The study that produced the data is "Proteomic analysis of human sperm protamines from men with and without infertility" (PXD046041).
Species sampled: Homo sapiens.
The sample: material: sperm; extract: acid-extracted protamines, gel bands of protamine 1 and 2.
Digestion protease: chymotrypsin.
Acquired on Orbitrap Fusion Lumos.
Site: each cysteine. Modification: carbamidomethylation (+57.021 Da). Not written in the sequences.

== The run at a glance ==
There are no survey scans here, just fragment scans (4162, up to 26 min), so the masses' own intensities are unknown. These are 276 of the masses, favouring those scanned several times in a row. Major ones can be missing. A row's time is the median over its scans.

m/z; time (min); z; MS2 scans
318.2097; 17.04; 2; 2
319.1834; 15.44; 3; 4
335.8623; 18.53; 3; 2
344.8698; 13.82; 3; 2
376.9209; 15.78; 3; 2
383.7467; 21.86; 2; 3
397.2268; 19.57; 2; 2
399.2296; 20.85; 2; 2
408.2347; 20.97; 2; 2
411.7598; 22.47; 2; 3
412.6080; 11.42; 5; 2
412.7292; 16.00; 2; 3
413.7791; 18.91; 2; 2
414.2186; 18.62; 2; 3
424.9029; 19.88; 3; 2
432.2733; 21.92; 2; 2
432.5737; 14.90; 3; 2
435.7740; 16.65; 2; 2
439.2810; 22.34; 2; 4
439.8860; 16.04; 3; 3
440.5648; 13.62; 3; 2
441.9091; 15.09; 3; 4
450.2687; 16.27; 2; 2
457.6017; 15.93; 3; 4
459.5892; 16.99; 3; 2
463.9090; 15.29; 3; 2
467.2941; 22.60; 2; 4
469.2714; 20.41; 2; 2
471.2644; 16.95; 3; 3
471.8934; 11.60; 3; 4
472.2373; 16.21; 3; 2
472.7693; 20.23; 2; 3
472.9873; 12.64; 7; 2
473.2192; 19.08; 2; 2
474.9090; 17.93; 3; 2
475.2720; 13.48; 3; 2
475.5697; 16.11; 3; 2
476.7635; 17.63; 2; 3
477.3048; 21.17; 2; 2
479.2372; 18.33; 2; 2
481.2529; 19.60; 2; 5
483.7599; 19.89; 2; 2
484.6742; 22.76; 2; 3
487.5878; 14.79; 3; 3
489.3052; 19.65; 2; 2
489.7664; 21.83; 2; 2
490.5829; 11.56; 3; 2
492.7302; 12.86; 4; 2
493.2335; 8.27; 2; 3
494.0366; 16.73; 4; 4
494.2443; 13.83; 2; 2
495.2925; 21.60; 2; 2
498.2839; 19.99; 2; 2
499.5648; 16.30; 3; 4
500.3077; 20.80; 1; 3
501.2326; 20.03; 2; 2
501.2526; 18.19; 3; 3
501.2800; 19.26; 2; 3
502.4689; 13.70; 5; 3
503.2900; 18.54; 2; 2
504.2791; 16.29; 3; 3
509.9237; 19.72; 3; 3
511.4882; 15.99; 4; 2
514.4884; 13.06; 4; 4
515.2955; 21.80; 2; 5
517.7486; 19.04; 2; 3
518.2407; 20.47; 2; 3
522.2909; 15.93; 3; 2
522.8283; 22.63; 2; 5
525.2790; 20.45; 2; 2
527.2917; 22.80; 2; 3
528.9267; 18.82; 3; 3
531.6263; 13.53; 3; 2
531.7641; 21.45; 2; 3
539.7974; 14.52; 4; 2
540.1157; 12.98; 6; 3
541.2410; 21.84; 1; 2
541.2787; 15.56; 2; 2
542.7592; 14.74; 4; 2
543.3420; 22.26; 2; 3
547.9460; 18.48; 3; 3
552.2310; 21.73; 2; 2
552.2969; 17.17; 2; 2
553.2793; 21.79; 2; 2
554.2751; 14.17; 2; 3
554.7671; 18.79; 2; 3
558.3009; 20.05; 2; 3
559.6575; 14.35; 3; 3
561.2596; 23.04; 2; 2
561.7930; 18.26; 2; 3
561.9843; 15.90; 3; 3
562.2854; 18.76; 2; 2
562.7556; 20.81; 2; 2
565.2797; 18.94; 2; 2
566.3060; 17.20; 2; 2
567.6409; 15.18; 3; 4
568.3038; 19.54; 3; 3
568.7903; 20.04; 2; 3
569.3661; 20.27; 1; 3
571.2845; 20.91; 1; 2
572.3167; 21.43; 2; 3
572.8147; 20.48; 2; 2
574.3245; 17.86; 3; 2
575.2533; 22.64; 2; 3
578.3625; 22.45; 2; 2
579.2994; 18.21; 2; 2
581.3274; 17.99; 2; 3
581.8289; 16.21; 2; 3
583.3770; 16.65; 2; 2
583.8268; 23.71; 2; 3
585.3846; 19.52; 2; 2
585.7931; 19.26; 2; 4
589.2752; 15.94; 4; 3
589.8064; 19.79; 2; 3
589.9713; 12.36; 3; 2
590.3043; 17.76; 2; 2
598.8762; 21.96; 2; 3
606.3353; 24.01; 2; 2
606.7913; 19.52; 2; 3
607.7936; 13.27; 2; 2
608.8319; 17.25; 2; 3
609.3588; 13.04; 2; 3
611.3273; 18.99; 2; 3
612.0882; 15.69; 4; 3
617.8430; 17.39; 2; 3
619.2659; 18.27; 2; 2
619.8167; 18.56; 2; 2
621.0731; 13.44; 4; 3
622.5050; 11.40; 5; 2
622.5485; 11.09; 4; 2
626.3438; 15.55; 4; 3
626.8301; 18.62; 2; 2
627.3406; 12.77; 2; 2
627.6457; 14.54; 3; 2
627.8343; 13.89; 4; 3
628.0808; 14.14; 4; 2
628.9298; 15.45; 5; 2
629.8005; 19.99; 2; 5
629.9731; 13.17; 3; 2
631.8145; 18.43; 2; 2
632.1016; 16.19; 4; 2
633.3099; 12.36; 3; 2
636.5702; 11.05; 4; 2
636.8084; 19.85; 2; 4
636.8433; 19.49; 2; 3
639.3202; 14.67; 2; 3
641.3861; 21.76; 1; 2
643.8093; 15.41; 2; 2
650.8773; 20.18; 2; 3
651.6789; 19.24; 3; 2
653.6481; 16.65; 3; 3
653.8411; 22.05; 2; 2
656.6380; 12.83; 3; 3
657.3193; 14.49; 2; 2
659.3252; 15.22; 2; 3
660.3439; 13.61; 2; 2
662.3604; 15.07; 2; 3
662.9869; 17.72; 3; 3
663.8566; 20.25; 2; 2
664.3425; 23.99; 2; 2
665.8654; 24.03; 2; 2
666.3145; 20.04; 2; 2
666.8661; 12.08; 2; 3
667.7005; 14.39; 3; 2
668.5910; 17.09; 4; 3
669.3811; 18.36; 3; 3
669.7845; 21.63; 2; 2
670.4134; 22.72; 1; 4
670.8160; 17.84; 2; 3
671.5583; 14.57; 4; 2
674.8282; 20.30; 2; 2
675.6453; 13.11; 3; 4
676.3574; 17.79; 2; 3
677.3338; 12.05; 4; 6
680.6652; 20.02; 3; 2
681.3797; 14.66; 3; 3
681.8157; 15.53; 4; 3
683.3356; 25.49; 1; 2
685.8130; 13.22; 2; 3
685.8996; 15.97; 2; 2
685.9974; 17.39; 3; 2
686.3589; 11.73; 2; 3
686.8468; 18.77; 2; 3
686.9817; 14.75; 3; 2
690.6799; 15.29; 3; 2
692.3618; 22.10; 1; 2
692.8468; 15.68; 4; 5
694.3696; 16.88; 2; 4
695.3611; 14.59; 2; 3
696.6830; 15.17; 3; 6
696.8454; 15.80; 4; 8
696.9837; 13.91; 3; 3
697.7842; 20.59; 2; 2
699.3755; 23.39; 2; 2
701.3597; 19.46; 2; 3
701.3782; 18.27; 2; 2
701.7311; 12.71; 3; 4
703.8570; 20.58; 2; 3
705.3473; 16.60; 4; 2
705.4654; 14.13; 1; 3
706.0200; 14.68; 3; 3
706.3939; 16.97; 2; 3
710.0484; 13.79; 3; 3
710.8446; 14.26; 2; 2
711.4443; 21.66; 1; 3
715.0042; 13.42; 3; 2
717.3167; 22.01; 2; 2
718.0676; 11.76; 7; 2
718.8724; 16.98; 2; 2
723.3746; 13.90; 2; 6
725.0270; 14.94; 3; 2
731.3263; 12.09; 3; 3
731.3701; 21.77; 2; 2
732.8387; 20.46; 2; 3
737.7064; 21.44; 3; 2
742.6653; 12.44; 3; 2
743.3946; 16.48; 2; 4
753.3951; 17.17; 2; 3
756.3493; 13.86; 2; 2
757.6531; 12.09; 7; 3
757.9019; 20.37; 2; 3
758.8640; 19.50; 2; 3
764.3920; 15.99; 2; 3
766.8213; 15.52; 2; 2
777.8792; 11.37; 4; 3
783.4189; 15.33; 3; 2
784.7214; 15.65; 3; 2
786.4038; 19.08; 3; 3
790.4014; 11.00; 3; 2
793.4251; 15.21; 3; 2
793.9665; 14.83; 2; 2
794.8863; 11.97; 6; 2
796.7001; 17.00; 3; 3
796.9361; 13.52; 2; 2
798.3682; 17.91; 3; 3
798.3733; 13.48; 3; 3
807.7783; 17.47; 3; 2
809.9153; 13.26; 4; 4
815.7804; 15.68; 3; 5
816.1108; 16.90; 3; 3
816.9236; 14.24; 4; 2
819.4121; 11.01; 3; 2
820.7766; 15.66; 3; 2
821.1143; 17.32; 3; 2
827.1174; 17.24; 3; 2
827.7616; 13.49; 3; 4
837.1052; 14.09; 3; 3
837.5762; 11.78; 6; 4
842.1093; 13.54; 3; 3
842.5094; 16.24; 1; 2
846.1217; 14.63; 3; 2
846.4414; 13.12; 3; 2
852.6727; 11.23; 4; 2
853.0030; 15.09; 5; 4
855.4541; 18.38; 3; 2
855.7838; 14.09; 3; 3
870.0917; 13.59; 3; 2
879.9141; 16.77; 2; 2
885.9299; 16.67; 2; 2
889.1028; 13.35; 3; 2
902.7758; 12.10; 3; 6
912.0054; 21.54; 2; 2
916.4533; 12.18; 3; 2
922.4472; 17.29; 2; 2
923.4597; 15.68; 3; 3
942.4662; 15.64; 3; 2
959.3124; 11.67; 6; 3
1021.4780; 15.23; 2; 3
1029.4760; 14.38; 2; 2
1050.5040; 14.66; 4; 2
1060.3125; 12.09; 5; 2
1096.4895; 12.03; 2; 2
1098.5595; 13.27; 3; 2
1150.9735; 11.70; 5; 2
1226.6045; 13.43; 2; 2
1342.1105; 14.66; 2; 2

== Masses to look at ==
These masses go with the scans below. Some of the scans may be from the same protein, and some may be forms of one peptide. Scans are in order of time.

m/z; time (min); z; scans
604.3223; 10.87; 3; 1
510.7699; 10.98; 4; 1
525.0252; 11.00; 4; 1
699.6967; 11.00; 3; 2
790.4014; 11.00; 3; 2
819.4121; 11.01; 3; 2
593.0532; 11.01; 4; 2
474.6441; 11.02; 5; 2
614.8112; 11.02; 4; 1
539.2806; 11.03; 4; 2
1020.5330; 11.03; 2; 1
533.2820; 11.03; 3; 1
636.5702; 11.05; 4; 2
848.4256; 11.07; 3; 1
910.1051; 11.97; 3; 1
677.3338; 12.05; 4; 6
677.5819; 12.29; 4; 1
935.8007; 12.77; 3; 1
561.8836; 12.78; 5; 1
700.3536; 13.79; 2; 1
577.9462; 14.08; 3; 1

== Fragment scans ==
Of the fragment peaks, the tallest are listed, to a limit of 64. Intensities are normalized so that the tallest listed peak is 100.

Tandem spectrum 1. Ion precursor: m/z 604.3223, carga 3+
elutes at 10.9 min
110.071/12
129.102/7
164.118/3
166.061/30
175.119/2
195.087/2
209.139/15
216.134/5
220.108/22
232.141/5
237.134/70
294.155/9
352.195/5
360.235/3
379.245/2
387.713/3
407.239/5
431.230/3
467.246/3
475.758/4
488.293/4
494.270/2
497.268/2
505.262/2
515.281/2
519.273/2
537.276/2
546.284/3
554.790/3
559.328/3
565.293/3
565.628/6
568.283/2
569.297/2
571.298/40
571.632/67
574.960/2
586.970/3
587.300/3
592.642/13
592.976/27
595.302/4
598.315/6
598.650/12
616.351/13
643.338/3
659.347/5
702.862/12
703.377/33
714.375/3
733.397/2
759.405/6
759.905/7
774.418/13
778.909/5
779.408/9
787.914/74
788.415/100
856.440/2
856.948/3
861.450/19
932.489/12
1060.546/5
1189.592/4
Assigned peaks: y1 175.119, y2 232.141, y3 360.235, y4 488.293, y5 559.328, y6 616.351, y7 703.377, y7^2+ 352.195, y8 774.418, y8^2+ 387.713, y9 861.450, y9^2+ 431.230, y10 932.489, y11 1060.546, y12 1189.592, y12^2+ 595.302, y13^2+ 659.347, y14^2+ 702.862, y15^2+ 759.405, y16^2+ 787.914, y17^2+ 856.440, y17^3+ 571.298, b2 237.134, b3 294.155, b4 407.239, b5 494.270, b9^2+ 475.758, b10^2+ 519.273, b11^2+ 554.790, y16-18^2+ 778.909, y16-17^2+ 779.408, b7-18 733.397, b9-17^2+ 467.246, b11-17^2+ 546.284, a2 209.139, a4 379.245, precursor-17^3+ 598.650, internal HG 195.087, internal SK 216.134, H immonium 110.071, y17^3+ M+1 571.632, y15^2+ M+1 759.905, y16^2+ M+1 788.415, y17^2+ M+1 856.948
Peptide matches:
  VHGLSKEQASASGAQKGR [confident, 99%]
From: Semenogelin-2 (SEMG2, Q02383)

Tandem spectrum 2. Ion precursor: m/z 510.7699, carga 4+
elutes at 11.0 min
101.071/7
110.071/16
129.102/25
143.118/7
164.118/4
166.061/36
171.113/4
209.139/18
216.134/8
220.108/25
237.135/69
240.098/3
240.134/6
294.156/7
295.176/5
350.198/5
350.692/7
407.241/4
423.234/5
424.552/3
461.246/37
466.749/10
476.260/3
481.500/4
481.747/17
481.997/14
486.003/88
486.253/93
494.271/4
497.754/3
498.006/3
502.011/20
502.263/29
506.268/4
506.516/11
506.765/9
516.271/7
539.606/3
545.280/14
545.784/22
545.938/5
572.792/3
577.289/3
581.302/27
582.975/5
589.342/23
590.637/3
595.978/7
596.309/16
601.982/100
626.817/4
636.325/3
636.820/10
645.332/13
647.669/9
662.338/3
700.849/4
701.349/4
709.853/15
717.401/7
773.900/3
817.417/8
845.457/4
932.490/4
Compared with scan 1, this peptide measures about 229.11 Da heavier. Recurring here: that scan's b2, b3, b4 and b5. Moved by the same mass: scan 1's y2 to 461.246 (y4 here), y3 to 589.342 (y5 here), y4 to 717.401 (y6 here), y6 to 845.457 (y8 here), y7 to 932.490 (y9 here).
Assigned peaks: y4 461.246, y5 589.342, y5^2+ 295.176, y6 717.401, y8 845.457, y8^2+ 423.234, y9 932.490, y9^2+ 466.749, y10^2+ 502.263, y11^2+ 545.784, y12^2+ 581.302, y13^2+ 645.332, y14^2+ 709.853, y15^2+ 773.900, y15^3+ 516.271, y16^2+ 817.417, y16^3+ 545.280, y17^3+ 582.975, y18^3+ 601.982, y19^3+ 647.669, y19^4+ 486.003, b2 237.135, b3 294.156, b4 407.241, b5 494.271, b13^2+ 626.817, b14^2+ 662.338, y6-18^2+ 350.198, y6-17^2+ 350.692, y12-17^2+ 572.792, y13-18^2+ 636.325, y13-17^2+ 636.820, y14-18^2+ 700.849, b5-18 476.260, a2 209.139, precursor-18^4+ 506.268, precursor-17^4+ 506.516, internal GL-28 143.118, internal GL 171.113, internal SK 216.134, Q immonium 101.071, H immonium 110.071, y19^4+ M+1 486.253, precursor-17^4+ M+1 506.765, y14-18^2+ M+1 701.349
Peptide matches:
  VHGLSKEQASASGAQKGRTQ [confident, 99%]
From: Semenogelin-2 (SEMG2, Q02383)

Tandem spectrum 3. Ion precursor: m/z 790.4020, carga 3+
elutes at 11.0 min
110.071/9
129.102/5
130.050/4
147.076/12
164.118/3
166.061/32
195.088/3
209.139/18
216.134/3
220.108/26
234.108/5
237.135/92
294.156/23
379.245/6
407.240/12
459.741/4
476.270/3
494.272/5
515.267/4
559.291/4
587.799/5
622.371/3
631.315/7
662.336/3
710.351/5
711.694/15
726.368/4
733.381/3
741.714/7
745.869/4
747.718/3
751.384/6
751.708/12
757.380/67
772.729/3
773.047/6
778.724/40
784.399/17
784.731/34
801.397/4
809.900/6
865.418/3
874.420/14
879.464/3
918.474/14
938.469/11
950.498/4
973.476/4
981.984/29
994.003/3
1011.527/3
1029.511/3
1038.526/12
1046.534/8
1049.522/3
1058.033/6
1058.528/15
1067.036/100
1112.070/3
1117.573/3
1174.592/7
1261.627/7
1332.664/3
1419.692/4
Relative to scan 2, this peptide measures about 329.13 Da heavier. Recurring here: that scan's b2, b3, b4, b5 and b14^2+. Moved by the same mass, divided by the ion's charge: scan 2's y5 to 918.474 (y9 here), y5^2+ to 459.741 (y9^2+ here), y6 to 1046.534 (y10 here), y8 to 1174.592 (y12 here), y8^2+ to 587.799 (y12^2+ here).
Assigned peaks: y1 147.076, y2 234.108, y9 918.474, y9^2+ 459.741, y10 1046.534, y11 1117.573, y11^2+ 559.291, y12 1174.592, y12^2+ 587.799, y13 1261.627, y13^2+ 631.315, y14 1332.664, y15 1419.692, y15^2+ 710.351, y16^2+ 745.869, y17^2+ 809.900, y18^2+ 874.420, y19^2+ 938.469, y20^2+ 981.984, y21^2+ 1038.526, y22^2+ 1067.036, y22^3+ 711.694, y23^3+ 757.380, b2 237.135, b3 294.156, b4 407.240, b5 494.272, b6 622.371, b8 879.464, b9 950.498, b14^2+ 662.336, b15^2+ 726.368, b20^2+ 1011.527, b23^2+ 1112.070, y1-17 130.050, y10-17 1029.511, y18-18^2+ 865.418, y20-17^2+ 973.476, y22-18^2+ 1058.033, y22-17^2+ 1058.528, a2 209.139, a4 379.245, precursor-18^3+ 784.399, precursor-17^3+ 784.731, internal HG 195.088, internal SK 216.134, H immonium 110.071
Peptide matches:
  VHGLSKEQASASGAQKGRTQGGSQ [confident, 99%]
From: Semenogelin-2 (SEMG2, Q02383)

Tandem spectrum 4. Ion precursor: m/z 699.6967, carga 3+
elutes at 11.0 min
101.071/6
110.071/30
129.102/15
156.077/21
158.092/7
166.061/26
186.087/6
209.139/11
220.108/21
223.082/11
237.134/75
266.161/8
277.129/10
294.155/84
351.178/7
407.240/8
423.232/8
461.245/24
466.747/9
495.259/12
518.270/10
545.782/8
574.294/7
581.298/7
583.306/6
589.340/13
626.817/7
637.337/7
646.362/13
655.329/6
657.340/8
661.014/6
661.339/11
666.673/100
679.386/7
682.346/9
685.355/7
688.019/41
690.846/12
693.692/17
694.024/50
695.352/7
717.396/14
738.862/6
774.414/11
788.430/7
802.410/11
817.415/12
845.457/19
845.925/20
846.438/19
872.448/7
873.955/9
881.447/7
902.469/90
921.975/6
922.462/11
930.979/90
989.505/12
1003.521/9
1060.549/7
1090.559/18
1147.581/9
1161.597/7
Against scan 2, the neutral mass is about 57.02 Da heavier. Shared peaks include that scan's b2, b3, b4 and b13^2+. Shifted by that mass, divided by the ion's charge: that scan's y4 to 518.270 (y5 here), y5 to 646.362 (y6 here), y6 to 774.414 (y7 here), y9 to 989.505 (y10 here), y9^2+ to 495.259 (y10^2+ here).
Assigned peaks: y4 461.245, y5 518.270, y6 646.362, y7 774.414, y8 845.457, y8^2+ 423.232, y10 989.505, y10^2+ 495.259, y11 1060.549, y12 1147.581, y12^2+ 574.294, y16^2+ 802.410, y17^2+ 845.925, y19^2+ 930.979, y20^3+ 666.673, b2 237.134, b3 294.155, b4 407.240, b13^2+ 626.817, y2-18 186.087, y19-18^2+ 921.975, y19-17^2+ 922.462, b9-18^2+ 466.747, b11-18 1090.559, b11-18^2+ 545.782, a2 209.139, a3 266.161, precursor-18^3+ 693.692, precursor-17^3+ 694.024, Q immonium 101.071, H immonium 110.071
Peptide matches:
  VHGLSKEQASASGAQKGRTQG [confident, 99%]
From: Semenogelin-2 (SEMG2, Q02383)

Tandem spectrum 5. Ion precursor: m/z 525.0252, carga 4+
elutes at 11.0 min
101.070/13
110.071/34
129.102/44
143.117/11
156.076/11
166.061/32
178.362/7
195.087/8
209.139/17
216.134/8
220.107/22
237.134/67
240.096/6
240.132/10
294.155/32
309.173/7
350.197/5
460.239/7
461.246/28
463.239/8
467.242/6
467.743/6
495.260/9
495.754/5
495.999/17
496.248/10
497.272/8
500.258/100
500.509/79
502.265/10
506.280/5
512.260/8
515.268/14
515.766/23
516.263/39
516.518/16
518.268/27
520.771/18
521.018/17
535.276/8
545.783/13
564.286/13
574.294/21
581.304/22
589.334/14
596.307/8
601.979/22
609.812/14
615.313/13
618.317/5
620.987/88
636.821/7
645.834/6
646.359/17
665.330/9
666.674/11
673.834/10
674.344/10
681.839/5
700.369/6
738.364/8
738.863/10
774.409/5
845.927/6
Same neutral mass as scan 4, in a different charge state and at about the same time. The peaks in common include that scan's b3, y4, y5, y6, y10^2+, y12^2+, y17^2+ and y20^3+.
Assigned peaks: y4 461.246, y5 518.268, y6 646.359, y10^2+ 495.260, y12^2+ 574.294, y13^2+ 609.812, y15^2+ 738.364, y16^3+ 535.276, y17^2+ 845.927, y17^3+ 564.286, y18^3+ 601.979, y19^3+ 620.987, y20^3+ 666.674, b2 237.134, b3 294.155, y5-18 500.258, y14-17^2+ 665.330, b9-17^2+ 467.242, b11-18^2+ 545.783, a2 209.139, precursor-17^4+ 520.771, internal HG 195.087, internal SK 216.134, Q immonium 101.070, H immonium 110.071, b9-17^2+ M+1 467.743, precursor-17^4+ M+1 521.018, y15^2+ M+1 738.863
Peptide matches:
  VHGLSKEQASASGAQKGRTQG [confident, 99%]
From: Semenogelin-2 (SEMG2, Q02383)

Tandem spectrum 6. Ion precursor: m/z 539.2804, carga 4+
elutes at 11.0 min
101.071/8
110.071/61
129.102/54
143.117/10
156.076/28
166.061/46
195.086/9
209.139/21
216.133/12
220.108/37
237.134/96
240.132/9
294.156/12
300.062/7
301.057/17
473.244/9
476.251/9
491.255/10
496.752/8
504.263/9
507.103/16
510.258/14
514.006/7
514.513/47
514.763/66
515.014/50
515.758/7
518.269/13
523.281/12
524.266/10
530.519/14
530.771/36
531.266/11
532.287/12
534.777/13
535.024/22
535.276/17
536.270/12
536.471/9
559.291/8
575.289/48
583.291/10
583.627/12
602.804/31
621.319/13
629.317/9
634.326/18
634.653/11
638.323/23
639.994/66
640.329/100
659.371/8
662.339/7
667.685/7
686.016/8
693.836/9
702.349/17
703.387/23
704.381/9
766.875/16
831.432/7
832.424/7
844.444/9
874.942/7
Compared with scan 5, the neutral mass is about 57.02 Da heavier. The peaks in common include that scan's b2 and b3. Shifted by that mass, divided by the ion's charge: that scan's y4 to 518.269 (y5 here), y5 to 575.289 (y6 here), y6 to 703.387 (y7 here), y12^2+ to 602.804 (y13^2+ here), y13^2+ to 638.323 (y14^2+ here).
Assigned peaks: y5 518.269, y6 575.289, y7 703.387, y8 831.432, y12^2+ 559.291, y13^2+ 602.804, y14^2+ 638.323, y15^2+ 702.349, y16^2+ 766.875, y18^3+ 583.291, y20^3+ 639.994, y21^4+ 514.513, b2 237.134, b3 294.156, b14^2+ 662.339, y11-18^2+ 514.763, y14-18^2+ 629.317, y15-17^2+ 693.836, a2 209.139, precursor-18^4+ 534.777, precursor-17^4+ 535.024, internal HG 195.086, internal SK 216.133, Q immonium 101.071, H immonium 110.071, precursor-17^4+ M+1 535.276, y18^3+ M+1 583.627, y20^3+ M+1 640.329
Peptide matches:
  VHGLSKEQASASGAQKGRTQGG [confident, 99%]
From: Semenogelin-2 (SEMG2, Q02383)

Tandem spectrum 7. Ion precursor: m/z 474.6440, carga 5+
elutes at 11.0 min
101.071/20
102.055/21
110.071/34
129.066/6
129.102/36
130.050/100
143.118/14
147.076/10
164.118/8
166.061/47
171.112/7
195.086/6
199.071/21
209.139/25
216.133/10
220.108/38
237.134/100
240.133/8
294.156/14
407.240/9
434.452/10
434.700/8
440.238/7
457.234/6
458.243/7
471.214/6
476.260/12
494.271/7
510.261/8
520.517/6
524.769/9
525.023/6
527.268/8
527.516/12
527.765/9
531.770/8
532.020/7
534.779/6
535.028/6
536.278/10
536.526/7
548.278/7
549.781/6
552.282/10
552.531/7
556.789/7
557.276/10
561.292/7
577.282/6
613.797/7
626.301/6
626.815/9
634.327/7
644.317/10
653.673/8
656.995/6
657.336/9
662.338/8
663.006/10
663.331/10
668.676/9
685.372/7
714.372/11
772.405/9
The same neutral mass as scan 3, at another charge and at about the same time. Recurring here: scan 3's b2, b3, b4, b5, b14^2+ and y1.
Assigned peaks: y1 147.076, b2 237.134, b3 294.156, b4 407.240, b5 494.271, b8^2+ 440.238, b13^2+ 626.815, b14^2+ 662.338, y1-18 129.066, y1-17 130.050, b5-18 476.260, b10-18^2+ 510.261, a2 209.139, Q immonium 101.071, E immonium 102.055, H immonium 110.071
Peptide matches:
  VHGLSKEQASASGAQKGRTQGGSQ [probable, 90%]
From: Semenogelin-2 (SEMG2, Q02383)

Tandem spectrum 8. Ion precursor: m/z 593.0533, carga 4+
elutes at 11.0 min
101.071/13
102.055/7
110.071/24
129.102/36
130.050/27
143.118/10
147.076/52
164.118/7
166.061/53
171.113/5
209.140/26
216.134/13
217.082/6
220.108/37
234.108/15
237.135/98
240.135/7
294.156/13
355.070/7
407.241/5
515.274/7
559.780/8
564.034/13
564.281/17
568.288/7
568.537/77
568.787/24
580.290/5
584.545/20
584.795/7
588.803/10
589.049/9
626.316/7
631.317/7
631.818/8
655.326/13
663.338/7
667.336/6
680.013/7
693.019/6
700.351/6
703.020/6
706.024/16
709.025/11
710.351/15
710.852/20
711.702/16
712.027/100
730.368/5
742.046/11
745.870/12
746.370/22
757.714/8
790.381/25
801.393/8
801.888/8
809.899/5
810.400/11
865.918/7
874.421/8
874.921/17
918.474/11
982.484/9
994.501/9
Same neutral mass as scan 3, at another charge and at about the same time. Recurring here: scan 3's y1, y2, y9, y13^2+, y15^2+, y16^2+, y17^2+ and y18^2+.
Assigned peaks: y1 147.076, y2 234.108, y8 790.381, y9 918.474, y13^2+ 631.317, y15^2+ 710.351, y16^2+ 745.870, y17^2+ 809.899, y18^2+ 874.421, y23^4+ 568.288, b2 237.135, b3 294.156, b4 407.241, y1-17 130.050, y2-17 217.082, y17-17^2+ 801.393, a2 209.140, precursor-17^4+ 588.803, Q immonium 101.071, E immonium 102.055, H immonium 110.071, precursor-17^4+ M+1 589.049, y13^2+ M+1 631.818, y15^2+ M+1 710.852, y17-17^2+ M+1 801.888
Peptide matches:
  VHGLSKEQASASGAQKGRTQGGSQ [confident, 99%]
From: Semenogelin-2 (SEMG2, Q02383)

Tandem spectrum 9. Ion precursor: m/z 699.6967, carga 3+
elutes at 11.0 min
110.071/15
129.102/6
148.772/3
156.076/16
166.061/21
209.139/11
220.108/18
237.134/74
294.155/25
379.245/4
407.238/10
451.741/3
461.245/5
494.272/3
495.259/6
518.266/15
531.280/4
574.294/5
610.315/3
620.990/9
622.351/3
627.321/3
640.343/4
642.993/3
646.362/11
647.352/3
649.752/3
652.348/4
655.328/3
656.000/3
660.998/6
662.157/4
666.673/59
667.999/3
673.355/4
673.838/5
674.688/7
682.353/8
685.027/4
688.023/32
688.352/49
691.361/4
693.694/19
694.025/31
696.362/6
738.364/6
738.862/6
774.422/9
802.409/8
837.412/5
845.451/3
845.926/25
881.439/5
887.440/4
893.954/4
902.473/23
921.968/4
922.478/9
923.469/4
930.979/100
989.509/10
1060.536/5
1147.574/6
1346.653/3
Same precursor as scan 4 and at about the same time. Shared peaks include that scan's y10^2+, y11, y12, y12^2+, y16^2+, y17^2+, y19^2+ and y20^3+.
Assigned peaks: y4 461.245, y5 518.266, y6 646.362, y7 774.422, y8 845.451, y9 902.473, y9^2+ 451.741, y10 989.509, y10^2+ 495.259, y11 1060.536, y12 1147.574, y12^2+ 574.294, y14^2+ 673.838, y15^2+ 738.364, y16^2+ 802.409, y17^2+ 845.926, y19^2+ 930.979, y19^3+ 620.990, y20^3+ 666.673, b2 237.134, b3 294.155, b4 407.238, b5 494.272, y17-17^2+ 837.412, y18-17^2+ 893.954, y19-18^2+ 921.968, a2 209.139, a4 379.245, precursor-18^3+ 693.694, precursor-17^3+ 694.025, H immonium 110.071, y15^2+ M+1 738.862, y19-18^2+ M+1 922.478
Peptide matches:
  VHGLSKEQASASGAQKGRTQG [confident, 99%]
From: Semenogelin-2 (SEMG2, Q02383)

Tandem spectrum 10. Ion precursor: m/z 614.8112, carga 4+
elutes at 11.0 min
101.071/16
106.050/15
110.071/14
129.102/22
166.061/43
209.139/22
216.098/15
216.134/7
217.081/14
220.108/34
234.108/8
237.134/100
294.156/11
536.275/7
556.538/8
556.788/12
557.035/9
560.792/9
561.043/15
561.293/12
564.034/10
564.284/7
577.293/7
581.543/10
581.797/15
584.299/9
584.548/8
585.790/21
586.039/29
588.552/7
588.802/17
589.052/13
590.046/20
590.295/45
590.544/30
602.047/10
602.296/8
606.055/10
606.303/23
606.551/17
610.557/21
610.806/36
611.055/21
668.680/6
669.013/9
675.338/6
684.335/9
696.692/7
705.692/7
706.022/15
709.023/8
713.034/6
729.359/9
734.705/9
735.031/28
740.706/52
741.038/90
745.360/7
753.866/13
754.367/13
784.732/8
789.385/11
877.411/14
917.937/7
Relative to scan 3, this peptide measures about 87.03 Da heavier. The peaks in common include scan 3's b2 and b3. Shifted by that mass, divided by the ion's charge: that scan's y1 to 234.108 (y2 here), y15^2+ to 753.866 (y16^2+ here), y16^2+ to 789.385 (y17^2+ here), y18^2+ to 917.937 (y19^2+ here), y22^3+ to 740.706 (y23^3+ here).
Assigned peaks: y1 106.050, y2 234.108, y9 877.411, y16^2+ 753.866, y17^2+ 789.385, y19^2+ 917.937, y23^3+ 740.706, y24^4+ 590.046, b2 237.134, b3 294.156, y2-18 216.098, y2-17 217.081, y16-17^2+ 745.360, a2 209.139, precursor-17^4+ 610.557, Q immonium 101.071, H immonium 110.071, y24^4+ M+1 590.295, y24^4+ M+2 590.544, precursor-17^4+ M+1 610.806, precursor-17^4+ M+2 611.055, y23^3+ M+1 741.038, y16^2+ M+1 754.367
Peptide matches:
  VHGLSKEQASASGAQKGRTQGGSQS [probable, 90%]
From: Semenogelin-2 (SEMG2, Q02383)

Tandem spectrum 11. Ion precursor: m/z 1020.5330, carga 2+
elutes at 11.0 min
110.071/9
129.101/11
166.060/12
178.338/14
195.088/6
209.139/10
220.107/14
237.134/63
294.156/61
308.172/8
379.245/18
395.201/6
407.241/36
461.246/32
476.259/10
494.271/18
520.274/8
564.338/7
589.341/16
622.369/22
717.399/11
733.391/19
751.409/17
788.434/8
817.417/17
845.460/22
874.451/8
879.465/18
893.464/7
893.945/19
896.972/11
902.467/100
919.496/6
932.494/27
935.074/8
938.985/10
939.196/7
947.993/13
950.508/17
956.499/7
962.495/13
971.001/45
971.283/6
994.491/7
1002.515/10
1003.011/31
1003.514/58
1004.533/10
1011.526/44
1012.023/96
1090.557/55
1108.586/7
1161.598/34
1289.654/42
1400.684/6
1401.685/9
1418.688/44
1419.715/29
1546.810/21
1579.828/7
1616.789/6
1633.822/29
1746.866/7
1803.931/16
The same neutral mass as scan 2, at another charge and at about the same time. Shared peaks include scan 2's b4, b5, y4, y5, y6, y8, y9 and y16^2+.
Assigned peaks: y4 461.246, y5 589.341, y6 717.399, y7 788.434, y8 845.460, y9 932.494, y10 1003.514, y11 1090.557, y12 1161.598, y13 1289.654, y14 1418.688, y15 1546.810, y16 1633.822, y16^2+ 817.417, y18 1803.931, y18^2+ 902.467, y19^2+ 971.001, b2 237.134, b3 294.156, b4 407.241, b5 494.271, b6 622.369, b7 751.409, b8 879.465, b9 950.508, b11 1108.586, b16 1579.828, b18^2+ 896.972, y14-18 1400.684, y14-17 1401.685, y16-17 1616.789, y18-18^2+ 893.464, y18-17^2+ 893.945, y19-17^2+ 962.495, b5-18 476.259, b7-18 733.391, b19-17^2+ 938.985, a2 209.139, a4 379.245, precursor-18^2+ 1011.526, precursor-17^2+ 1012.023, internal HG 195.088, internal HGL 308.172, internal HGLS 395.201, H immonium 110.071
Peptide matches:
  VHGLSKEQASASGAQKGRTQ [confident, 99%]
From: Semenogelin-2 (SEMG2, Q02383)

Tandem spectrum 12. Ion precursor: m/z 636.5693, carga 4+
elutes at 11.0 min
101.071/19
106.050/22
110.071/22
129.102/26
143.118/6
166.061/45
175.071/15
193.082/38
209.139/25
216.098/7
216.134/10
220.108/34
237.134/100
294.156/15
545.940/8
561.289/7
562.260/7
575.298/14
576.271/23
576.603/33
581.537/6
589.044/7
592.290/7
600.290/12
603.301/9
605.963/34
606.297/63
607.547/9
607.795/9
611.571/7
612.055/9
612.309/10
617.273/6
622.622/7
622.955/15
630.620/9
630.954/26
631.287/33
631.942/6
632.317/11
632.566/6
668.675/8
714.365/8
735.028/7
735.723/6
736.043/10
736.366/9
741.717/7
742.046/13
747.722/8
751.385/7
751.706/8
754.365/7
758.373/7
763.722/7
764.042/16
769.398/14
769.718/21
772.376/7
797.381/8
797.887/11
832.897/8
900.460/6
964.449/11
Against scan 10, the neutral mass is about 87.03 Da heavier. Recurring here: that scan's b2, b3 and y1. Shifted by that mass, divided by the ion's charge: that scan's y9 to 964.449 (y10 here), y16^2+ to 797.381 (y17^2+ here), y17^2+ to 832.897 (y18^2+ here), y23^3+ to 769.718 (y24^3+ here).
Assigned peaks: y1 106.050, y2 193.082, y10 964.449, y17^2+ 797.381, y18^2+ 832.897, y24^3+ 769.718, b2 237.134, b3 294.156, b23^3+ 741.717, y2-18 175.071, a2 209.139, precursor-17^4+ 632.317, internal ASG 216.098, Q immonium 101.071, H immonium 110.071, precursor-17^4+ M+1 632.566, b23^3+ M+1 742.046, y17^2+ M+1 797.887
Peptide matches:
  VHGLSKEQASASGAQKGRTQGGSQSS [probable, 90%]
From: Semenogelin-2 (SEMG2, Q02383)

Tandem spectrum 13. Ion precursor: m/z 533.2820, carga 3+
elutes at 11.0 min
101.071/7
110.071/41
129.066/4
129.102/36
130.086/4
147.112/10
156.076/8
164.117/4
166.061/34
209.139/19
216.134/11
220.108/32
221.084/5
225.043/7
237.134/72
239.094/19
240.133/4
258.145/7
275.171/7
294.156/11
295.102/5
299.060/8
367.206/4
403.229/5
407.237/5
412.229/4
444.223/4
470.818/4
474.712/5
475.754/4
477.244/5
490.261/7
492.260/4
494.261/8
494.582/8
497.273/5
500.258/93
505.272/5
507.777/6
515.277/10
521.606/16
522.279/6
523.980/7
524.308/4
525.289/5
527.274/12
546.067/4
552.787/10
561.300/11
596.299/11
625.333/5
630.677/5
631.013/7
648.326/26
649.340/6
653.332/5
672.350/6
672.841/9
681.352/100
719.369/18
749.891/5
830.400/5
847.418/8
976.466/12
Compared with scan 1, the neutral mass is about 213.12 Da lighter. Recurring here: that scan's b2, b3, b4 and b9^2+. Moved by the same mass: that scan's y3 to 147.112 (y1 here), y4 to 275.171 (y2 here), y6 to 403.229 (y4 here), y7 to 490.261 (y5 here), y8 to 561.300 (y6 here).
Assigned peaks: y1 147.112, y2 275.171, y4 403.229, y5 490.261, y6 561.300, y7 648.326, y8 719.369, y9 847.418, y10 976.466, y11^2+ 552.787, y12^2+ 596.299, y14^2+ 681.352, y15^3+ 500.258, b2 237.134, b3 294.156, b4 407.237, b9^2+ 475.754, y1-18 129.102, y1-17 130.086, y2-17 258.145, y9-17 830.400, y14-18^2+ 672.350, y14-17^2+ 672.841, b7-18^2+ 367.206, b14-18^2+ 653.332, a2 209.139, precursor-18^3+ 527.274, internal GA 129.066, internal SK 216.134, Q immonium 101.071, H immonium 110.071
Peptide matches:
  VHGLSKEQASASGAQK [confident, 99%]
From: Semenogelin-2 (SEMG2, Q02383)

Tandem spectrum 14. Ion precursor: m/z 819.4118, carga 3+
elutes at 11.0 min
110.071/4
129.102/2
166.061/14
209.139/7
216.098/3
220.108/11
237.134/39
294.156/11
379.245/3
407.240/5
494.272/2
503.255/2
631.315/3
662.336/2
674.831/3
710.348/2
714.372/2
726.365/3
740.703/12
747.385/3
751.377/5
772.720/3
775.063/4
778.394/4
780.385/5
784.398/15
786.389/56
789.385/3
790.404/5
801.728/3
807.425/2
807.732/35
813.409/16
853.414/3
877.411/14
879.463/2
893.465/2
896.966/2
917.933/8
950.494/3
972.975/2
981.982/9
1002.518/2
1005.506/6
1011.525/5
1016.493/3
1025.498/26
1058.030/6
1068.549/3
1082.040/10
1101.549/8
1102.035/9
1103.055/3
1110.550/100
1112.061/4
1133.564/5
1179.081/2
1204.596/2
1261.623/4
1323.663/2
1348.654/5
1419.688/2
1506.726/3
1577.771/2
The same neutral mass as scan 10, at another charge and at about the same time. Shared peaks include scan 10's b2, b3, y9, y17^2+, y19^2+ and y23^3+.
Assigned peaks: y9 877.411, y10 1005.506, y10^2+ 503.255, y11 1133.564, y12 1204.596, y13 1261.623, y13^2+ 631.315, y14 1348.654, y14^2+ 674.831, y15 1419.688, y15^2+ 710.348, y16 1506.726, y17 1577.771, y17^2+ 789.385, y18^2+ 853.414, y19^2+ 917.933, y20^2+ 981.982, y21^2+ 1025.498, y22^2+ 1082.040, y23^2+ 1110.550, y23^3+ 740.703, y24^2+ 1179.081, y24^3+ 786.389, b2 237.134, b3 294.156, b4 407.240, b5 494.272, b8 879.463, b14 1323.663, b14^2+ 662.336, b15^2+ 726.365, b16^2+ 790.404, b18^2+ 896.966, b20^2+ 1011.525, b22^2+ 1068.549, b23^2+ 1112.061, y2-18 216.098, y17-18^2+ 780.385, y20-18^2+ 972.975, y21-18^2+ 1016.493, y23-18^2+ 1101.549, y23-17^2+ 1102.035, b20-18^2+ 1002.518, b23-18^2+ 1103.055, a2 209.139, a4 379.245, precursor-18^3+ 813.409, H immonium 110.071
Peptide matches:
  VHGLSKEQASASGAQKGRTQGGSQS [confident, 99%]
From: Semenogelin-2 (SEMG2, Q02383)

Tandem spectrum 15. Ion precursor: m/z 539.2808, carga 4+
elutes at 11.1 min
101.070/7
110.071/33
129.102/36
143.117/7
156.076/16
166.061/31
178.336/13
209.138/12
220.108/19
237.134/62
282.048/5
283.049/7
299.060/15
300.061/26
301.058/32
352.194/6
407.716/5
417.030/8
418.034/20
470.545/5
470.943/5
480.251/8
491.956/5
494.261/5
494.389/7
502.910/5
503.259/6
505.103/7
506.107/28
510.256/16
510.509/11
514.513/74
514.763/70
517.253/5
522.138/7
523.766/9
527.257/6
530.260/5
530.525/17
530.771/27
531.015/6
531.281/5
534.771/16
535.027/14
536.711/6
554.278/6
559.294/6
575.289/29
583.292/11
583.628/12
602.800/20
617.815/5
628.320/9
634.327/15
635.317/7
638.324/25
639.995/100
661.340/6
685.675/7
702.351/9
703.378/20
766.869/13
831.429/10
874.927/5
The same precursor as scan 6 and at about the same time. Shared peaks include that scan's y12^2+, y13^2+, y14^2+, y15^2+, y16^2+, y18^3+, y20^3+ and y21^4+.
Assigned peaks: y6 575.289, y7 703.378, y7^2+ 352.194, y8 831.429, y10^2+ 480.251, y11^2+ 523.766, y12^2+ 559.294, y13^2+ 602.800, y14^2+ 638.324, y15^2+ 702.351, y16^2+ 766.869, y17^3+ 554.278, y18^3+ 583.292, y20^3+ 639.995, y21^3+ 685.675, y21^4+ 514.513, b2 237.134, b5 494.261, y8-17^2+ 407.716, y11-18^2+ 514.763, b10-18^2+ 510.256, b13-18^2+ 617.815, a2 209.138, precursor-18^4+ 534.771, precursor-17^4+ 535.027, Q immonium 101.070, H immonium 110.071, y18^3+ M+1 583.628
Peptide matches:
  VHGLSKEQASASGAQKGRTQGG [confident, 99%]
From: Semenogelin-2 (SEMG2, Q02383)

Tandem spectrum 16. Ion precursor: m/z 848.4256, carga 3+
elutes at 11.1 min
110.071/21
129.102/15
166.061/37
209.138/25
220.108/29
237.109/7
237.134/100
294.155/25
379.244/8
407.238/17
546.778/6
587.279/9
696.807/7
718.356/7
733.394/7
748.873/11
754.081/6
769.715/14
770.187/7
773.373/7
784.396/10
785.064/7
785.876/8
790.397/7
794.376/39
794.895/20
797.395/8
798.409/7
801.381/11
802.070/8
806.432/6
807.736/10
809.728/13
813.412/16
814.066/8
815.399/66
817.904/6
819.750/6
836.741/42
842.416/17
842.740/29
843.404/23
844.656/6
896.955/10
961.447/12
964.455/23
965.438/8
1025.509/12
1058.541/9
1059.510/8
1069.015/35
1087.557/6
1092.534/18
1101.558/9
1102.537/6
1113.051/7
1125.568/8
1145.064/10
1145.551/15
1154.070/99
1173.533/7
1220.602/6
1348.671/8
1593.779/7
Same neutral mass as scan 12, in a different charge state and at about the same time. The peaks in common include scan 12's b2, b3, y10, y17^2+ and y24^3+.
Assigned peaks: y10 964.455, y11 1092.534, y11^2+ 546.778, y12 1220.602, y14 1348.671, y15^2+ 718.356, y17 1593.779, y17^2+ 797.395, y20^2+ 961.447, y21^2+ 1025.509, y22^2+ 1069.015, y23^2+ 1125.568, y24^2+ 1154.070, y24^3+ 769.715, b2 237.134, b3 294.155, b4 407.238, y24-18^2+ 1145.064, y24-17^2+ 1145.551, b7-18 733.394, a2 209.138, precursor-18^3+ 842.416, precursor-17^3+ 842.740, H immonium 110.071
Peptide matches:
  VHGLSKEQASASGAQKGRTQGGSQSS [probable, 90%]
From: Semenogelin-2 (SEMG2, Q02383)

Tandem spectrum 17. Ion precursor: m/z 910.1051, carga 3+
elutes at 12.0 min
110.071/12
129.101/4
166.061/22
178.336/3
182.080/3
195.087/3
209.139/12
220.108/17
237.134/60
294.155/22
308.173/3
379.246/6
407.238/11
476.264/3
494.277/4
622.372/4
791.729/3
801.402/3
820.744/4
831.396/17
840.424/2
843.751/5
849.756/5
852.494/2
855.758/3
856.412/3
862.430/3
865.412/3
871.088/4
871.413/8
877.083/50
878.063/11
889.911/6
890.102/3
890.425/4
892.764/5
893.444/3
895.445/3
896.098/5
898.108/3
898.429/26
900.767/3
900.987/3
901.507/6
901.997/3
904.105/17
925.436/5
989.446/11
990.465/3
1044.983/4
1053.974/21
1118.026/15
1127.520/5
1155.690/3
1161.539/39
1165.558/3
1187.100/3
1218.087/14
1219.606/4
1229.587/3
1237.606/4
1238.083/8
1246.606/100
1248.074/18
Assigned peaks: -
Peptide matches: no peptide assigned

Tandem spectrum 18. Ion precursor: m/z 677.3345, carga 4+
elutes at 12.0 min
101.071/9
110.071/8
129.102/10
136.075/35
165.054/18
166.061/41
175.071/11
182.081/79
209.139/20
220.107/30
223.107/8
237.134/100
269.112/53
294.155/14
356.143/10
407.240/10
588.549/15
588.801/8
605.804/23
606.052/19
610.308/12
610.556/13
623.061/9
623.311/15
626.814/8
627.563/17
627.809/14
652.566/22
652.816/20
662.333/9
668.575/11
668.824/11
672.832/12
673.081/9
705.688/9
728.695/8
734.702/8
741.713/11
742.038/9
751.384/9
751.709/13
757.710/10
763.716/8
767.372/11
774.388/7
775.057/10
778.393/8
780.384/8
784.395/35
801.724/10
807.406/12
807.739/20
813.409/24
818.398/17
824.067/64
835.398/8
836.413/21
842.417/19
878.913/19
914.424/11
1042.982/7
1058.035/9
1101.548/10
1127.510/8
Compared with scan 16, the neutral mass is about 163.05 Da heavier. Recurring here: scan 16's b2, b3 and b4. Shifted by that mass, divided by the ion's charge: that scan's y10 to 1127.510 (y11 here), y17^2+ to 878.913 (y18^2+ here), y20^2+ to 1042.982 (y21^2+ here), y24^3+ to 824.067 (y25^3+ here).
Assigned peaks: y1 182.081, y2 269.112, y3 356.143, y11 1127.510, y17^2+ 835.398, y18^2+ 878.913, y19^2+ 914.424, y21^2+ 1042.982, y23^3+ 767.372, y25^3+ 824.067, y26^4+ 652.566, b2 237.134, b3 294.155, b4 407.240, b13^2+ 626.814, b14^2+ 662.333, b23^3+ 741.713, b24^3+ 784.395, b25^3+ 813.409, b26^3+ 842.417, a2 209.139, precursor-18^4+ 672.832, precursor-17^4+ 673.081, internal SS 175.071, Q immonium 101.071, H immonium 110.071, Y immonium 136.075, y26^4+ M+1 652.816
Peptide matches:
  VHGLSKEQASASGAQKGRTQGGSQSSY [confident, 99%]
From: Semenogelin-2 (SEMG2, Q02383)

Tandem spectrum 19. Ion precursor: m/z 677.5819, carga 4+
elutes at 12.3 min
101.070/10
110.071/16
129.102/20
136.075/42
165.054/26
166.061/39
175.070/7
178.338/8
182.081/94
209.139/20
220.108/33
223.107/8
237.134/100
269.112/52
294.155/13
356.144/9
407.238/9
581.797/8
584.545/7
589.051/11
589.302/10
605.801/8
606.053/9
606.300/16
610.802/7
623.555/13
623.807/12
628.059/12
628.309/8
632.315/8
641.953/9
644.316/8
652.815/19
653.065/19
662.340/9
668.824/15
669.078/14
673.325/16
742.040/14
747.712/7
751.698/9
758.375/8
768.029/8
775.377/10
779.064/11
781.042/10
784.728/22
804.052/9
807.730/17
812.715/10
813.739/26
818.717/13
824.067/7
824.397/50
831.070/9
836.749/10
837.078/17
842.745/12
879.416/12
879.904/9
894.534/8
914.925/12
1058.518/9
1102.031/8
Against scan 18, this peptide measures about 0.99 Da heavier. The peaks in common include that scan's b2, b3, b4, b14^2+, y1, y2 and y3. Shifted by that mass, divided by the ion's charge: that scan's b23^3+ to 742.040, b24^3+ to 784.728, b25^3+ to 813.739, b26^3+ to 842.745, y18^2+ to 879.416.
Assigned peaks: y1 182.081, y2 269.112, y3 356.144, y12^2+ 628.309, y18^2+ 879.416, y19^2+ 914.925, y25^3+ 824.397, y26^4+ 652.815, b2 237.134, b3 294.155, b4 407.238, b14^2+ 662.340, b23^3+ 742.040, b24^3+ 784.728, b25^3+ 813.739, b26^3+ 842.745, b12-18^2+ 589.302, a2 209.139, precursor-17^4+ 673.325, internal SS 175.070, Q immonium 101.070, H immonium 110.071, Y immonium 136.075, y26^4+ M+1 653.065
Peptide matches:
  VHGLSKEQASASGAQ[+0.9840]KGRTQGGSQSSY [possible, 60%]
  VHGLSKEQASASGAQKGRTQ[+0.9840]GGSQSSY [unlikely, 15%]
  VHGLSKEQASASGAQKGRTQGGSQ[+0.9840]SSY [unlikely, 15%]
  none of these [unlikely, 10%]
The peaks do not settle the modification site.
From: Semenogelin-2 (SEMG2, Q02383)

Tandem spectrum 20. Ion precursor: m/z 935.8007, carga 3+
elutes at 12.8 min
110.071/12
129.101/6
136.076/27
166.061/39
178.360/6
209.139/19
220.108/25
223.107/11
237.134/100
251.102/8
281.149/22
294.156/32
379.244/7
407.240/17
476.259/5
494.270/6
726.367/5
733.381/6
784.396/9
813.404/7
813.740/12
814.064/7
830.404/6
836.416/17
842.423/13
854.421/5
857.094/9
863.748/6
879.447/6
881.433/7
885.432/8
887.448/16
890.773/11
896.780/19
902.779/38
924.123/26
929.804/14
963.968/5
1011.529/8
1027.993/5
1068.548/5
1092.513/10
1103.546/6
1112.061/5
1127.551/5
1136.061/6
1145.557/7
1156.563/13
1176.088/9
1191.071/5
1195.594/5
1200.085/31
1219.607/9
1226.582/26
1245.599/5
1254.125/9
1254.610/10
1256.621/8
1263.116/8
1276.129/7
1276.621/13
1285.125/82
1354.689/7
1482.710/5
Compared with scan 18, the neutral mass is about 99.07 Da heavier. The peaks in common include scan 18's b2, b3 and b4. Shifted by that mass, divided by the ion's charge: scan 18's y1 to 281.149 (y2 here), y11 to 1226.582 (y12 here), y19^2+ to 963.968 (y20^2+ here), y21^2+ to 1092.513 (y22^2+ here), y25^3+ to 857.094 (y26^3+ here).
Assigned peaks: y2 281.149, y12 1226.582, y13 1354.689, y14 1482.710, y20^2+ 963.968, y21^2+ 1027.993, y22^2+ 1092.513, y23^2+ 1156.563, y24^2+ 1200.085, y25^2+ 1256.621, y26^2+ 1285.125, y26^3+ 857.094, y27^3+ 902.779, b2 237.134, b3 294.156, b4 407.240, b5 494.270, b12 1195.594, b15^2+ 726.367, b20^2+ 1011.529, b22^2+ 1068.548, b23^2+ 1112.061, b24^2+ 1176.088, b25^2+ 1219.607, b26^2+ 1263.116, y24-18^2+ 1191.071, y26-18^2+ 1276.129, y26-17^2+ 1276.621, b5-18 476.259, b23-17^2+ 1103.546, b26-18^2+ 1254.125, b26-17^2+ 1254.610, a2 209.139, a4 379.244, precursor-18^3+ 929.804, internal SY-28 223.107, internal SY 251.102, H immonium 110.071, Y immonium 136.076
Peptide matches:
  VHGLSKEQASASGAQKGRTQGGSQSSYV [confident, 99%]
From: Semenogelin-2 (SEMG2, Q02383)

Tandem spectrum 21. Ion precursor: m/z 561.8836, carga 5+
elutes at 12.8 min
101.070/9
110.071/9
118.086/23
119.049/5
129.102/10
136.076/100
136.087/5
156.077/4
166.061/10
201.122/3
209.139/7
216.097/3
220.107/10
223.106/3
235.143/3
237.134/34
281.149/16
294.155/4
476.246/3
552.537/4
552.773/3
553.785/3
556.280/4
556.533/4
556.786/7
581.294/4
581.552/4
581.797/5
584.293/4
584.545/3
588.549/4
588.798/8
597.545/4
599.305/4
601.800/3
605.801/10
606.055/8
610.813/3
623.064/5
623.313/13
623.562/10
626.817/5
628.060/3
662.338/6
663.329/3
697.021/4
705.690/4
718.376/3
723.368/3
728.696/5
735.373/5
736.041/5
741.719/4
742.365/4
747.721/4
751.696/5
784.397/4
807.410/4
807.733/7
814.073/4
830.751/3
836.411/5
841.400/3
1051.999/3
Same neutral mass as scan 20, at another charge and at about the same time. Shared peaks include that scan's b2, b3 and y2.
Assigned peaks: y1 118.086, y2 281.149, b2 237.134, b3 294.155, b13^2+ 626.817, b14^2+ 662.338, b23^3+ 741.719, b24^3+ 784.397, a2 209.139, internal LS 201.122, internal SQ 216.097, Q immonium 101.070, H immonium 110.071, Y immonium 136.076
Peptide matches:
  VHGLSKEQASASGAQKGRTQGGSQSSYV [probable, 90%]
From: Semenogelin-2 (SEMG2, Q02383)

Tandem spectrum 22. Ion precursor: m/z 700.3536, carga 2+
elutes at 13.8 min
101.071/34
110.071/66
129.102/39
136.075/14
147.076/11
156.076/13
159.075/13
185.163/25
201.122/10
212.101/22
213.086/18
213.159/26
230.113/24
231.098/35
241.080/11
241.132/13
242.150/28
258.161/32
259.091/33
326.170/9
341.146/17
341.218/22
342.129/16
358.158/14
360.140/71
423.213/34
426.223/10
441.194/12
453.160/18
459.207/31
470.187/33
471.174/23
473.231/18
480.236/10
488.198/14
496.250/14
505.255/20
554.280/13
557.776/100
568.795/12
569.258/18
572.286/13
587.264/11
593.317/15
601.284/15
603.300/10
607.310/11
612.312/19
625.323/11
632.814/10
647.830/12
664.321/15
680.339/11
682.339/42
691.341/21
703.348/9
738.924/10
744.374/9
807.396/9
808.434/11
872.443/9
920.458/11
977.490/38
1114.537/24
Assigned peaks: y8 807.396, y9 920.458, y10 977.490, y11 1114.537, y11^2+ 557.776, y12^2+ 607.310, b3 423.213, b4 480.236, b5 593.317, b6 680.339, b7 808.434, b10^2+ 568.795, b11^2+ 612.312, b12^2+ 647.830, y2-18 159.075, b11-18^2+ 603.300, a2 258.161, precursor-18^2+ 691.341, internal ASA-18 212.101, internal ASA 230.113, internal SKEQ 473.231, Q immonium 101.071, H immonium 110.071
Peptide matches:
  WVHGLSKEQASAS [confident, 99%]
From: Semenogelin-2 (SEMG2, Q02383)

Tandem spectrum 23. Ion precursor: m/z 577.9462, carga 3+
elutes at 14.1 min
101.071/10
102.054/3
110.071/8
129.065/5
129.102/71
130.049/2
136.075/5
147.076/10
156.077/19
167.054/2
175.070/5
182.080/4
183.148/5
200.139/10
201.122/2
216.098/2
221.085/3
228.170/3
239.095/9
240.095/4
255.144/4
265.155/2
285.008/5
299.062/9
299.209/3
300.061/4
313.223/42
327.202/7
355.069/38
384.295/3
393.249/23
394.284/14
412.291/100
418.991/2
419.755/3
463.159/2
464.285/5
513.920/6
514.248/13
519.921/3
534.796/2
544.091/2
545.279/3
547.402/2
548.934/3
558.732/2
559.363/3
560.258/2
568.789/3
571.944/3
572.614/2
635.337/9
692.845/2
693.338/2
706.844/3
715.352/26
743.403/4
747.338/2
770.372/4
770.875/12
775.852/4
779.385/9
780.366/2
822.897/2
Assigned peaks: y1 156.077, y2 255.144, y6^2+ 419.755, y8^2+ 534.796, y10^2+ 635.337, y11^2+ 715.352, y12^2+ 779.385, y12^3+ 519.921, y13^2+ 822.897, y13^3+ 548.934, b2 175.070, b4 463.159, y11-17^2+ 706.844, y12-18^2+ 770.372, y12-17^2+ 770.875, b13-17^2+ 780.366, a2 147.076, precursor-18^3+ 571.944, Q immonium 101.071, E immonium 102.054, H immonium 110.071
Peptide matches:
  SSQCSNTEKRLWVH [confident, 99%]
From: Semenogelin-2 (SEMG2, Q02383)

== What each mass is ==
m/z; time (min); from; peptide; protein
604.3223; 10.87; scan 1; VHGLSKEQASASGAQKGR; SEMG2
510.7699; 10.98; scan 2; VHGLSKEQASASGAQKGRTQ; SEMG2
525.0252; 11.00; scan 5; VHGLSKEQASASGAQKGRTQG; SEMG2
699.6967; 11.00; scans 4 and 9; VHGLSKEQASASGAQKGRTQG; SEMG2
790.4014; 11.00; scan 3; VHGLSKEQASASGAQKGRTQGGSQ; SEMG2
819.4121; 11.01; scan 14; VHGLSKEQASASGAQKGRTQGGSQS; SEMG2
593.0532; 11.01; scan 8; VHGLSKEQASASGAQKGRTQGGSQ; SEMG2
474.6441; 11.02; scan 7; VHGLSKEQASASGAQKGRTQGGSQ; SEMG2
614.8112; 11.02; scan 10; VHGLSKEQASASGAQKGRTQGGSQS; SEMG2
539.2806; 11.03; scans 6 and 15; VHGLSKEQASASGAQKGRTQGG; SEMG2
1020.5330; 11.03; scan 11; VHGLSKEQASASGAQKGRTQ; SEMG2
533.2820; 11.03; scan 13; VHGLSKEQASASGAQK; SEMG2
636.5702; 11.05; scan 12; VHGLSKEQASASGAQKGRTQGGSQSS; SEMG2
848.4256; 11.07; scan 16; VHGLSKEQASASGAQKGRTQGGSQSS; SEMG2
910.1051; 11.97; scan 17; unassigned; -
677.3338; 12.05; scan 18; VHGLSKEQASASGAQKGRTQGGSQSSY; SEMG2
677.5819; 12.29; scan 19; VHGLSKEQASASGAQ[+0.9840]KGRTQGGSQSSY (site uncertain); SEMG2
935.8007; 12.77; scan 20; VHGLSKEQASASGAQKGRTQGGSQSSYV; SEMG2
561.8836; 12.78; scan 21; VHGLSKEQASASGAQKGRTQGGSQSSYV; SEMG2
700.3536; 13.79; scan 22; WVHGLSKEQASAS; SEMG2
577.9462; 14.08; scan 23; SSQCSNTEKRLWVH; SEMG2

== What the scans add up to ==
- Scans 1, 2, 3, 4, 5, 6, 7, 8, 9, 10, 11, 12, 13, 14, 15, 16, 18, 19, 20, 21, 22 and 23: 12 peptides of Semenogelin-2 (SEMG2, Q02383). These scans cover residues 156-195 of its 582 residues.